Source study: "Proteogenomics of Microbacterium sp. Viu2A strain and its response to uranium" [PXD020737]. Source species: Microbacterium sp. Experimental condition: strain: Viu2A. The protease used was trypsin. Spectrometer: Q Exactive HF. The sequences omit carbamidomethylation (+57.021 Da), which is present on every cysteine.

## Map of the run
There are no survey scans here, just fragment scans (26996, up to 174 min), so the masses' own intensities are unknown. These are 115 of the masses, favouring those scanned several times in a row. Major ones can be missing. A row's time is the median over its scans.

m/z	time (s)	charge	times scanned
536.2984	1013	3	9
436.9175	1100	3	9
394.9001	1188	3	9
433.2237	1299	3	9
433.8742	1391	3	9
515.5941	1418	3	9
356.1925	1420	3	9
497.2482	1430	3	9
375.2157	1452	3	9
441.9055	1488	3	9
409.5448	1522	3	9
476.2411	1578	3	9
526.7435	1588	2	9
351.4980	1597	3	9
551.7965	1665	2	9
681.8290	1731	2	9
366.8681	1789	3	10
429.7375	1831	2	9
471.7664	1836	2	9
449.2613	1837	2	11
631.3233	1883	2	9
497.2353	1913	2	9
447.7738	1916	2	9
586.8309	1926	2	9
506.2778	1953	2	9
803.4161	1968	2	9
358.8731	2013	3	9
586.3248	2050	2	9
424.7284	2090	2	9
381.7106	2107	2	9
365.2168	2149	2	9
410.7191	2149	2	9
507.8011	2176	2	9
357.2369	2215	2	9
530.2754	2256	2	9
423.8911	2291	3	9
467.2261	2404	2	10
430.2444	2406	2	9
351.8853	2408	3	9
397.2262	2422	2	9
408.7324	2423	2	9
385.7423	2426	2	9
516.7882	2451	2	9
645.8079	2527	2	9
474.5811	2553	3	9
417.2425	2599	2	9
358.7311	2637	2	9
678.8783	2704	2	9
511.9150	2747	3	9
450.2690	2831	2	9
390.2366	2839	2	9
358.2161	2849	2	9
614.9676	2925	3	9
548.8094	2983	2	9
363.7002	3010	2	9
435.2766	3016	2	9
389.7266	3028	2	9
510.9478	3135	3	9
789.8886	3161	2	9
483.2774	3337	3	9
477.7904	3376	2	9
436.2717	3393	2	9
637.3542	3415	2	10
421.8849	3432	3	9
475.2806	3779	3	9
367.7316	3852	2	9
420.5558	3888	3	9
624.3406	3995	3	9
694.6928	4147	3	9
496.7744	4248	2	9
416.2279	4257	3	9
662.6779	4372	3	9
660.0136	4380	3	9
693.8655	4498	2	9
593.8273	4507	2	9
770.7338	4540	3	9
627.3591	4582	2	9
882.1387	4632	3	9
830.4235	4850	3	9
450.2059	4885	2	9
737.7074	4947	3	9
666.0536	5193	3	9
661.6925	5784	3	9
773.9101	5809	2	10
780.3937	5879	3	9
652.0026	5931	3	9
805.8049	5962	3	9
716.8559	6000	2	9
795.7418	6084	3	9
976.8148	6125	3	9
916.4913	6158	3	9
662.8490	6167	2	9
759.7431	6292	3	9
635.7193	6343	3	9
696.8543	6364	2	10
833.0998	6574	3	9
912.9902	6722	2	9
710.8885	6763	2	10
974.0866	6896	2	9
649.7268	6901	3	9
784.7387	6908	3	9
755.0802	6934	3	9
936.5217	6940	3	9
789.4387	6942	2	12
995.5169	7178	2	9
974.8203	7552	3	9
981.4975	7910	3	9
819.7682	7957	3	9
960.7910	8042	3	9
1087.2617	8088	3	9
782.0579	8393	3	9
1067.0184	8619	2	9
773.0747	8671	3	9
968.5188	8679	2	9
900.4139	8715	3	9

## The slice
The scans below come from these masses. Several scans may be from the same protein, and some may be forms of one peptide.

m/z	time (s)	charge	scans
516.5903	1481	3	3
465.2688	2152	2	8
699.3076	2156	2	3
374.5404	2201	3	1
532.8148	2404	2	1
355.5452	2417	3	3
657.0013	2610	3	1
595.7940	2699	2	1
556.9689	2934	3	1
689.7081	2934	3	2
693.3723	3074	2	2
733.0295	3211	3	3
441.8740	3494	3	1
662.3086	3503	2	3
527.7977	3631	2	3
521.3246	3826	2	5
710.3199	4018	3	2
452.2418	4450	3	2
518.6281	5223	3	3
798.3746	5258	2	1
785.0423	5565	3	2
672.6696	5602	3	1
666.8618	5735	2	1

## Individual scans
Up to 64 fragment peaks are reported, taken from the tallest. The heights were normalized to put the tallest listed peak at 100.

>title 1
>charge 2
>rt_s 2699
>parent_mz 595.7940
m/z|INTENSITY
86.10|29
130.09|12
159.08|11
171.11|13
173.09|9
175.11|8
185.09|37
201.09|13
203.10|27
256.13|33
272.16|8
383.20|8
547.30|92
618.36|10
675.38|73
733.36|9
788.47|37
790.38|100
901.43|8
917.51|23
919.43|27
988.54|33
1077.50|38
Explained peaks: 547.30 y5+ | 733.36 y7+ +GE | 790.38 y8+ +G | 919.43 y9+ +E | 1077.50 y11+ +GT | 171.11 b2+ +LG | 272.16 b3+ +T | 383.20 b4-H2O+ | 159.08 int GT | 86.10 imm L/I
Interpretation: LGTEGGEPFAGR
Chance of being right: 99%
Also possible: none close
Source protein: ATP-dependent zinc metalloprotease FtsH (ftsH, A0AAD3ZYA3, Microbacterium maritypicum)
Likely co-fragmented peptide: TTAEIGSAITAR, 2+, precursor 595.82. Ions: 203.10 b2+ | 618.36 y6+ | 675.38 y7+ | 788.47 y8+ | 917.51 y9+ | 988.54 y10+

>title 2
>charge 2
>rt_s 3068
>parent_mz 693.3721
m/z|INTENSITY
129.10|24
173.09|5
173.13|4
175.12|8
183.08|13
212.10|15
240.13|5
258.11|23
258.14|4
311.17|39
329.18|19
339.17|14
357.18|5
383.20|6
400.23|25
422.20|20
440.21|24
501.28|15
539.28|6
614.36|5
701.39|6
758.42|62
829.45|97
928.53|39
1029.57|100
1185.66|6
Explained peaks: 175.12 y1+ +R | 400.23 y3+ +PQ | 501.28 y4+ +T | 614.36 y5+ +L | 701.39 y6+ +S | 758.42 y7+ +G | 829.45 y8+ +A | 928.53 y9+ +V | 1029.57 y10+ +T | 1185.66 y12+ +GV | 258.11 b3+ +EAG | 357.18 b4+ +V | 383.20 y3-NH3+ | 183.08 b2-H2O+ | 339.17 b4-H2O+ | 440.21 b5-H2O+ | 539.28 b6-H2O+ | 173.09 a2+ | 329.18 a4+ | 240.13 int GVT-H2O | 258.14 int GVT
Interpretation: EAGVTVAGSLTPQR
Chance of being right: 99%
Also possible: none close
Source protein: GuaB3 family IMP dehydrogenase-related protein (NMQ05_05310, A0ACD4BCW0, Microbacterium maritypicum)

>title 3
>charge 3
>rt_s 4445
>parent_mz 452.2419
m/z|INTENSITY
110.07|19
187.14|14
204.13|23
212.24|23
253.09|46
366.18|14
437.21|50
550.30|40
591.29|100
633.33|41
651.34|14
Explained peaks: 204.13 y2+ +GK | 591.29 y6+ | 253.09 b2+ +HD | 366.18 b3+ +I | 437.21 b4+ +A | 550.30 b5+ +L | 651.34 b6+ +T | 633.33 b6-H2O+ | 110.07 imm H
Interpretation: HDIALTLGSGWGK
Chance of being right: 99%
Also possible: none close
Source protein: Purine-nucleoside phosphorylase (NMQ05_06340, A0ACD4BA13, Microbacterium maritypicum)

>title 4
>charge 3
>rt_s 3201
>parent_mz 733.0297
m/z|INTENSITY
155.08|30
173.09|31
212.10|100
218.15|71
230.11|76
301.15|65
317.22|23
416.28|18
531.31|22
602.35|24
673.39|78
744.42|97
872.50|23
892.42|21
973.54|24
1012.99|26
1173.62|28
Explained peaks: 218.15 y2+ +AK | 317.22 y3+ +V | 416.28 y4+ +V | 531.31 y5+ +D | 602.35 y6+ +A | 673.39 y7+ +A | 744.42 y8+ +A | 973.54 y10+ +TQ | 1173.62 y12+ +AE | 892.42 y17++ | 1012.99 y20++ +GAL | 173.09 b2+ +AT | 230.11 b3+ +G | 301.15 b4+ +A | 155.08 b2-H2O+ | 212.10 b3-H2O+
Interpretation: ATGALTDEHQAETQAAADVVAK
Chance of being right: 99%
Also possible: none close
Source protein: Pyruvate dehydrogenase E1 component alpha subunit (MLI01_08530, A0A4Y4B2K8, Microbacterium maritypicum)

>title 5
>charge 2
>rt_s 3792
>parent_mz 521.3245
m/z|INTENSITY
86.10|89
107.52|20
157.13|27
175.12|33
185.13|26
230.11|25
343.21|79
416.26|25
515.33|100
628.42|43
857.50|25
Explained peaks: 175.12 y1+ +R | 416.26 y4+ +AGL | 515.33 y5+ +V | 628.42 y6+ +I | 185.13 b2+ +LA | 157.13 a2+ | 230.11 int TQ | 86.10 imm L/I
Interpretation: LATQIVAGLR
Chance of being right: 99%
Also possible: none close
Source protein: Bifunctional [glutamine synthetase] adenylyltransferase/[glutamine synthetase]-adenylyl-L-tyrosine phosphorylase (NMQ05_08315, A0ACD4BAE5, Microbacterium maritypicum)

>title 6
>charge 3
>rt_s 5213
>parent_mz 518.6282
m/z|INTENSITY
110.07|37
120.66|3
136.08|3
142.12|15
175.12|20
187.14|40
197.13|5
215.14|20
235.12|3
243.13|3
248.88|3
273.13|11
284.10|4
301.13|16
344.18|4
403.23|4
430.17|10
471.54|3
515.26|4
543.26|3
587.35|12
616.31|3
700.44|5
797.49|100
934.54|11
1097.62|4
Explained peaks: 175.12 y1+ +R | 403.23 y3+ +LD | 587.35 y5+ +AI | 700.44 y6+ +I | 797.49 y7+ +P | 934.54 y8+ +H | 1097.62 y9+ +Y | 215.14 b2+ +IT | 197.13 b2-H2O+ | 187.14 a2+ | 235.12 int HP | 243.13 int LE | 273.13 int YH-CO | 301.13 int YH | 344.18 int TLE | 430.17 int EYH | 543.26 int LEYH | 110.07 imm H | 136.08 imm Y
Interpretation: ITLEYHPIAILDR
Chance of being right: 99%
Also possible: none close
Source protein: DsbA family protein (NMQ05_14485, A0ACD4B497, Microbacterium maritypicum)

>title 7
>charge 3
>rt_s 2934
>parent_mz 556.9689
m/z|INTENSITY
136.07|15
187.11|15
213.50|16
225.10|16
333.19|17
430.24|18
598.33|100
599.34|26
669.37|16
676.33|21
Explained peaks: 598.33 y6+ | 669.37 y7+ +A | 430.24 b4+ | 187.11 int VS
Interpretation: KDVSLAASVEAPASAPR
Chance of being right: 60%
Also possible: none close
Source protein: ATP-dependent zinc metalloprotease FtsH (ftsH, A0AAD3ZYA3, Microbacterium maritypicum), if the peptide is right

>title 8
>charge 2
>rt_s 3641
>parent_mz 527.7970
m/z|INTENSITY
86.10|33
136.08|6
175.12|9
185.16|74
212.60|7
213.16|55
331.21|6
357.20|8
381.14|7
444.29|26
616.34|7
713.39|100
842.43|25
Explained peaks: 175.12 y1+ +R | 331.21 y3+ +GV | 444.29 y4+ +L | 616.34 y6+ +GD | 713.39 y7+ +P | 357.20 y7++ | 842.43 y8+ +E | 213.16 b2+ +VL | 185.16 a2+ | 86.10 imm L/I
Interpretation: VLEPGDLGVR
Chance of being right: 99%
Also possible: none close
Source protein: Trehalose 6-phosphate phosphatase (otsB, A0AAD3X4K7, Microbacterium maritypicum)

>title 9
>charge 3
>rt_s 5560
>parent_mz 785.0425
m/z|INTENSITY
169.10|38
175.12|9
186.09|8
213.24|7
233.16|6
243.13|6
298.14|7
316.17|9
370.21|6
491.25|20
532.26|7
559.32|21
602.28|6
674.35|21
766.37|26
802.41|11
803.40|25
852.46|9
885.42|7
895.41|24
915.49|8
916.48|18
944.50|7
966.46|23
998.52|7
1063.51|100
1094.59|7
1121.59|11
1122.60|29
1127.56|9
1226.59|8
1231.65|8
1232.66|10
Explained peaks: 491.25 y5+ | 766.37 y7+ +FQ | 895.41 y8+ +E | 966.46 y9+ +A | 1063.51 y10+ +P | 532.26 y10++ | 1226.59 y11+ +Y | 186.09 b2+ +GQ | 885.42 b10+ | 998.52 b11+ +L | 1127.56 b12+ +E | 602.28 y6-NH3+ | 169.10 int PA | 243.13 int LE | 298.14 int PAE
Interpretation: GQGCIIGAGALEYPAEFQGASEK
Chance of being right: 90%
Also possible: none close
Source protein: Multifunctional oxoglutarate decarboxylase/oxoglutarate dehydrogenase thiamine pyrophosphate-binding subunit/dihydrolipoyllysine-residue succinyltransferase subunit (F6W70_06085, A0AAD3ZZE2, Microbacterium maritypicum)
Likely co-fragmented peptide: GLLDARPEPTAPAFIENGVEVR, 3+, precursor 784.41. Ions: 175.12 y1+ | 559.32 y5+ | 802.41 y7+ | 852.46 b8+ | 915.49 y8+ | 1121.59 b11+

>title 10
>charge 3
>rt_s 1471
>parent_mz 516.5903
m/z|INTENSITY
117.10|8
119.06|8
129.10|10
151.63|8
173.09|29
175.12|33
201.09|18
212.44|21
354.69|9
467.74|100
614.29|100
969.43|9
Explained peaks: 175.12 y1+ +R | 354.69 y5++ | 467.74 y7++ +PE | 201.09 b2+ +AE | 614.29 b6+ | 969.43 b9+ +PEE | 173.09 a2+
Interpretation: AEAARDPEEFTRR
Chance of being right: 90%
Also possible: none close
Source protein: Urocanate hydratase (hutU, A0AAJ6ANV2, Microbacterium maritypicum)

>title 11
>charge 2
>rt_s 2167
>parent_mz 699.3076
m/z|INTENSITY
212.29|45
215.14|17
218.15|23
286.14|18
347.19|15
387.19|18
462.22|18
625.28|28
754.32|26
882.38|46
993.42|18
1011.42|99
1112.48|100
Explained peaks: 218.15 y2+ +AK | 347.19 y3+ +E | 462.22 y4+ +D | 625.28 y5+ +Y | 754.32 y6+ +E | 882.38 y7+ +Q | 1011.42 y8+ +E | 1112.48 y9+ +T | 286.14 b3+ +GDI | 387.19 b4+ +T | 993.42 y8-H2O+ | 215.14 int IT
Interpretation: GDITEQEYDEAK
Chance of being right: 99%
Also possible: none close
Source protein: Multifunctional oxoglutarate decarboxylase/oxoglutarate dehydrogenase thiamine pyrophosphate-binding subunit/dihydrolipoyllysine-residue succinyltransferase subunit (F6W70_06085, A0AAD3ZZE2, Microbacterium maritypicum)

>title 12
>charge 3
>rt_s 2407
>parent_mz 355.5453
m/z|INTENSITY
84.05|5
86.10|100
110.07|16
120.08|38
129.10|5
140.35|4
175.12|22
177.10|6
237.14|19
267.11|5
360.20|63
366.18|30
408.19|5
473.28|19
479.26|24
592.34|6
Explained peaks: 175.12 y1+ +R | 360.20 y3+ +GQ | 473.28 y4+ +I | 237.14 b2+ +VH | 366.18 b3+ +E | 479.26 b4+ +L | 592.34 b5+ +L | 84.05 imm E-H2O | 86.10 imm L/I | 110.07 imm H
Interpretation: VHELLIGQR
Chance of being right: 99%
Also possible: none close
Source protein: Multifunctional oxoglutarate decarboxylase/oxoglutarate dehydrogenase thiamine pyrophosphate-binding subunit/dihydrolipoyllysine-residue succinyltransferase subunit (F6W70_06085, A0AAD3ZZE2, Microbacterium maritypicum)

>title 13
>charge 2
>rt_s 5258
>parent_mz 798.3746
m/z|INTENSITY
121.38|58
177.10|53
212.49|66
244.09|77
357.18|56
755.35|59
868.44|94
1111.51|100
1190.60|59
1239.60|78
Explained peaks: 755.35 y7+ | 868.44 y8+ +L | 1111.51 y10+ +DQ | 244.09 b2+ +NE | 357.18 b3+ +L
Interpretation: NELQDQLTYAMGGR
Chance of being right: 90%
Also possible: none close
Source protein: ATP-dependent zinc metalloprotease FtsH (ftsH, A0AAD3ZYA3, Microbacterium maritypicum)

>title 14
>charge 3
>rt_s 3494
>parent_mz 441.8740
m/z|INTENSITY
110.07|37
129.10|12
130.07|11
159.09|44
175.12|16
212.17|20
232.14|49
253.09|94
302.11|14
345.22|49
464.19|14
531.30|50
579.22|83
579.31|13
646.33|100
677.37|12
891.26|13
Explained peaks: 175.12 y1+ +R | 232.14 y2+ +G | 345.22 y3+ +L | 531.30 y4+ +W | 646.33 y5+ +D | 253.09 b2+ +HD | 464.19 b4+ +PN | 579.22 b5+ +D | 302.11 int DW | 110.07 imm H | 159.09 imm W
Interpretation: HDPNDVDWLGR
Chance of being right: 99%
Also possible: none close
Source protein: Transketolase (F6W70_09390, A0AAD4A0F8, Microbacterium maritypicum)

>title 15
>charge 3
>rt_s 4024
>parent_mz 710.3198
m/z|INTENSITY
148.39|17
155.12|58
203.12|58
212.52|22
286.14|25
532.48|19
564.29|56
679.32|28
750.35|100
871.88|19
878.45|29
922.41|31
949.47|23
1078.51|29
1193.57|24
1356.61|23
Compared with scan 11, this peptide measures about 731.34 Da heavier. The peaks in common include scan 11's b3+. Shifted by that mass: scan 11's y2+ to 949.47 (y8+ here), y3+ to 1078.51 (y9+ here), y4+ to 1193.57 (y10+ here), y5+ to 1356.61 (y11+ here).
Explained peaks: 564.29 y4+ | 679.32 y5+ +D | 750.35 y6+ +A | 878.45 y7+ +K | 949.47 y8+ +A | 1078.51 y9+ +E | 1193.57 y10+ +D | 1356.61 y11+ +Y | 871.88 y14++ +EQE | 922.41 y15++ +T | 286.14 b3+ +GDI
Interpretation: GDITEQEYDEAKADFQNR
Chance of being right: 99%
Also possible: none close
Source protein: Multifunctional oxoglutarate decarboxylase/oxoglutarate dehydrogenase thiamine pyrophosphate-binding subunit/dihydrolipoyllysine-residue succinyltransferase subunit (F6W70_06085, A0AAD3ZZE2, Microbacterium maritypicum)

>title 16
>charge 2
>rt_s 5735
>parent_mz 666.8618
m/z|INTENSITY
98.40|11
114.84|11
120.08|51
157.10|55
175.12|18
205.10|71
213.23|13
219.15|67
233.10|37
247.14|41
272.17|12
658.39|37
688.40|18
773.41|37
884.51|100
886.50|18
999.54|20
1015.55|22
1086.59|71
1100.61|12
Explained peaks: 175.12 y1+ +R | 658.39 y6+ | 773.41 y7+ +D | 886.50 y8+ +I | 1015.55 y9+ +E | 1086.59 y10+ +A | 247.14 b2+ +VF | 219.15 a2+ | 120.08 imm F
Interpretation: VFAEIDALVAER
Chance of being right: 99%
Also possible: none close
Source protein: Trehalose 6-phosphate phosphatase (otsB, A0AAD3X4K7, Microbacterium maritypicum)

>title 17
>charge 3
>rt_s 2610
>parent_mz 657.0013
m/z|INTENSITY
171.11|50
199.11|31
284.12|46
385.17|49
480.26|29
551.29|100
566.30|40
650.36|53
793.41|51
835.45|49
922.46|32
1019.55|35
Explained peaks: 480.26 y4+ | 551.29 y5+ +A | 650.36 y6+ +V | 835.45 y8+ +NA | 922.46 y9+ +S | 1019.55 y10+ +P | 199.11 b2+ +TP | 385.17 b4+ +AD | 171.11 a2+ | 284.12 int PAD
Interpretation: TPADPRPSQPSNAVAAYAR
Chance of being right: 90%
Also possible: none close
Source protein: AI-2E family transporter (F6W70_08980, A0AAD4A075, Microbacterium maritypicum)

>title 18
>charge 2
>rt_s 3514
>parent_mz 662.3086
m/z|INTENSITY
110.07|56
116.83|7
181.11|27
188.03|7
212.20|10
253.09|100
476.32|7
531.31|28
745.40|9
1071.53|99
Explained peaks: 531.31 y4+ | 745.40 y6+ +VD | 1071.53 y9+ +PND | 253.09 b2+ +HD | 110.07 imm H
Interpretation: HDPNDVDWLGR
Chance of being right: 90%
Also possible: none close
Source protein: Transketolase (F6W70_09390, A0AAD4A0F8, Microbacterium maritypicum)

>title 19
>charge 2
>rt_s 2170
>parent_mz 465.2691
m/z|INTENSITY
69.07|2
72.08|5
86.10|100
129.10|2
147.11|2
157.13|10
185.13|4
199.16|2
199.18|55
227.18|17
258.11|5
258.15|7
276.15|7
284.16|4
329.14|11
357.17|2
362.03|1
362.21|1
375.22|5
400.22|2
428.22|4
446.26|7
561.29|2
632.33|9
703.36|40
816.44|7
Explained peaks: 147.11 y1+ +K | 276.15 y2+ +E | 375.22 y3+ +V | 446.26 y4+ +A | 561.29 y5+ +D | 632.33 y6+ +A | 703.36 y7+ +A | 816.44 y8+ +L | 227.18 b2+ +IL | 129.10 y1-H2O+ | 258.15 y2-H2O+ | 199.18 a2+ | 157.13 int LA-CO | 185.13 int LA | 258.11 int AAD | 329.14 int AADA | 357.17 int ADAV | 72.08 imm V | 86.10 imm L/I
Interpretation: ILAADAVEK
Chance of being right: 99%
Also possible: none close
Source protein: Transketolase (F6W70_09390, A0AAD4A0F8, Microbacterium maritypicum)

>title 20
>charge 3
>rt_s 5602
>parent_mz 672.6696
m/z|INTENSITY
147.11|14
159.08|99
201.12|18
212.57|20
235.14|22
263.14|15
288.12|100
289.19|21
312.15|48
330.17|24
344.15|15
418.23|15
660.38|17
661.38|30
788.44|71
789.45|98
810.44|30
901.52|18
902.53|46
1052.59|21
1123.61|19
Explained peaks: 147.11 y1+ +K | 289.19 y3+ +AA | 418.23 y4+ +E | 810.44 y8+ | 1123.61 y11+ +AEL | 159.08 b2+ +TG | 288.12 b3+ +E | 201.12 y2-NH3+ | 235.14 int YV-CO | 263.14 int YV | 344.15 int VED
Interpretation: TGEYVEDVAELHAAIEAAK
Chance of being right: 90%
Also possible: none close
Source protein: Transketolase (F6W70_09390, A0AAD4A0F8, Microbacterium maritypicum)

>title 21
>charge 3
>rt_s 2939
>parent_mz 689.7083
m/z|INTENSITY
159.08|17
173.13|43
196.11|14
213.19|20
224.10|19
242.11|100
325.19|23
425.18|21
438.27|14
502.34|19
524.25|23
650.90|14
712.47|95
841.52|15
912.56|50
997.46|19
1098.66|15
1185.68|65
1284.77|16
Explained peaks: 502.34 y4+ | 712.47 y6+ +PL | 841.52 y7+ +E | 912.56 y8+ +A | 1098.66 y10+ +SV | 1185.68 y11+ +S | 1284.77 y12+ +V | 159.08 b2+ +GT | 242.11 b3-H2O+ | 325.19 int PLN | 425.18 int SAEH | 438.27 int PLNL
Interpretation: GTTVSAEHVSSVAEPLNLKK
Chance of being right: 90%
Also possible: none close
Source protein: GuaB3 family IMP dehydrogenase-related protein (NMQ05_05310, A0ACD4BCW0, Microbacterium maritypicum)

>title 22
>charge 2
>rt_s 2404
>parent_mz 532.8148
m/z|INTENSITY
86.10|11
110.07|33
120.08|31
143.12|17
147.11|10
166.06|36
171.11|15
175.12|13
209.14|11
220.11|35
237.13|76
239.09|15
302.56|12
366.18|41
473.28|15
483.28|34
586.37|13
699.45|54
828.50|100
The same neutral mass as scan 12, at another charge and at about the same time. Shared peaks include that scan's b2+, b3+, y1+ and y4+.
Explained peaks: 175.12 y1+ +R | 473.28 y4+ +IGQ | 586.37 y5+ +L | 699.45 y6+ +L | 828.50 y7+ +E | 483.28 y8++ +H | 237.13 b2+ +VH | 366.18 b3+ +E | 209.14 a2+ | 143.12 int IG-CO | 171.11 int IG | 86.10 imm L/I | 110.07 imm H
Interpretation: VHELLIGQR
Chance of being right: 99%
Also possible: none close
Source protein: Multifunctional oxoglutarate decarboxylase/oxoglutarate dehydrogenase thiamine pyrophosphate-binding subunit/dihydrolipoyllysine-residue succinyltransferase subunit (F6W70_06085, A0AAD3ZZE2, Microbacterium maritypicum)

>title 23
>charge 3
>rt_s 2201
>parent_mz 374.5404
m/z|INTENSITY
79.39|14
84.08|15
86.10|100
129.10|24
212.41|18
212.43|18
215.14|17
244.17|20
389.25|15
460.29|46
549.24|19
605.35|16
Explained peaks: 389.25 y3+ +LTR | 460.29 y4+ +A | 549.24 b6+ | 215.14 int LT | 86.10 imm L/I
Interpretation: HEGPAGIALTR
Chance of being right: 90%
Also possible: none close
Source protein: Transketolase (F6W70_09390, A0AAD4A0F8, Microbacterium maritypicum)

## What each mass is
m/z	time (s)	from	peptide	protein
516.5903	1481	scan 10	AEAARDPEEFTRR	hutU
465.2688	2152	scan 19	ILAADAVEK	Transketolase (A0AAD4A0F8)
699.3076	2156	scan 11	GDITEQEYDEAK	Multifunctional oxoglutarate decarboxylase/oxoglutarate dehydrogenase thiamine pyrophosphate-binding subunit/dihydrolipoyllysine-residue succinyltransferase subunit (A0AAD3ZZE2)
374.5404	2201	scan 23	HEGPAGIALTR	Transketolase (A0AAD4A0F8)
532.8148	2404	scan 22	VHELLIGQR	Multifunctional oxoglutarate decarboxylase/oxoglutarate dehydrogenase thiamine pyrophosphate-binding subunit/dihydrolipoyllysine-residue succinyltransferase subunit (A0AAD3ZZE2)
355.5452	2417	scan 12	VHELLIGQR	Multifunctional oxoglutarate decarboxylase/oxoglutarate dehydrogenase thiamine pyrophosphate-binding subunit/dihydrolipoyllysine-residue succinyltransferase subunit (A0AAD3ZZE2)
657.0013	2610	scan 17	TPADPRPSQPSNAVAAYAR	AI-2E family transporter (A0AAD4A075)
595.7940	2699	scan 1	LGTEGGEPFAGR	ftsH
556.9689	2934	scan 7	KDVSLAASVEAPASAPR (uncertain)	ftsH, if the peptide is right
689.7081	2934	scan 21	GTTVSAEHVSSVAEPLNLKK	GuaB3 family IMP dehydrogenase-related protein (A0ACD4BCW0)
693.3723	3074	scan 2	EAGVTVAGSLTPQR	GuaB3 family IMP dehydrogenase-related protein (A0ACD4BCW0)
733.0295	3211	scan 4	ATGALTDEHQAETQAAADVVAK	Pyruvate dehydrogenase E1 component alpha subunit (A0A4Y4B2K8)
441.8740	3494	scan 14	HDPNDVDWLGR	Transketolase (A0AAD4A0F8)
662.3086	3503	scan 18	HDPNDVDWLGR	Transketolase (A0AAD4A0F8)
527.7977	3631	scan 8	VLEPGDLGVR	otsB
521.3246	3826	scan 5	LATQIVAGLR	Bifunctional [glutamine synthetase] adenylyltransferase/[glutamine synthetase]-adenylyl-L-tyrosine phosphorylase (A0ACD4BAE5)
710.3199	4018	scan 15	GDITEQEYDEAKADFQNR	Multifunctional oxoglutarate decarboxylase/oxoglutarate dehydrogenase thiamine pyrophosphate-binding subunit/dihydrolipoyllysine-residue succinyltransferase subunit (A0AAD3ZZE2)
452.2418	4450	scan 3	HDIALTLGSGWGK	Purine-nucleoside phosphorylase (A0ACD4BA13)
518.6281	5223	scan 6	ITLEYHPIAILDR	DsbA family protein (A0ACD4B497)
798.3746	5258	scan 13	NELQDQLTYAMGGR	ftsH
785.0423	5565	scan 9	GQGCIIGAGALEYPAEFQGASEK	Multifunctional oxoglutarate decarboxylase/oxoglutarate dehydrogenase thiamine pyrophosphate-binding subunit/dihydrolipoyllysine-residue succinyltransferase subunit (A0AAD3ZZE2)
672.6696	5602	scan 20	TGEYVEDVAELHAAIEAAK	Transketolase (A0AAD4A0F8)
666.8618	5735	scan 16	VFAEIDALVAER	otsB

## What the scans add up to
- Scans 1 and 13: 2 peptides of ATP-dependent zinc metalloprotease FtsH (ftsH, A0AAD3ZYA3, Microbacterium maritypicum). These scans cover residues 472-485 and 528-539 of its 666 residues. Scan 7 may belong here too.
- Scans 2 and 21: 2 peptides of GuaB3 family IMP dehydrogenase-related protein (NMQ05_05310, A0ACD4BCW0, Microbacterium maritypicum). These scans cover residues 128-141 and 161-180 of its 371 residues.
- Scans 8 and 16: 2 peptides of Trehalose 6-phosphate phosphatase (otsB, A0AAD3X4K7, Microbacterium maritypicum). These scans cover residues 158-169 and 222-231 of its 265 residues.
- Scans 9, 11, 12, 15 and 22: 4 peptides of Multifunctional oxoglutarate decarboxylase/oxoglutarate dehydrogenase thiamine pyrophosphate-binding subunit/dihydrolipoyllysine-residue succinyltransferase subunit (F6W70_06085, A0AAD3ZZE2, Microbacterium maritypicum). These scans cover residues 290-312, 346-354 and 793-810 of its 1228 residues.
- Scans 14, 18, 19, 20 and 23: 4 peptides of Transketolase (F6W70_09390, A0AAD4A0F8, Microbacterium maritypicum). These scans cover residues 19-27, 53-63, 229-247 and 532-542 of its 703 residues.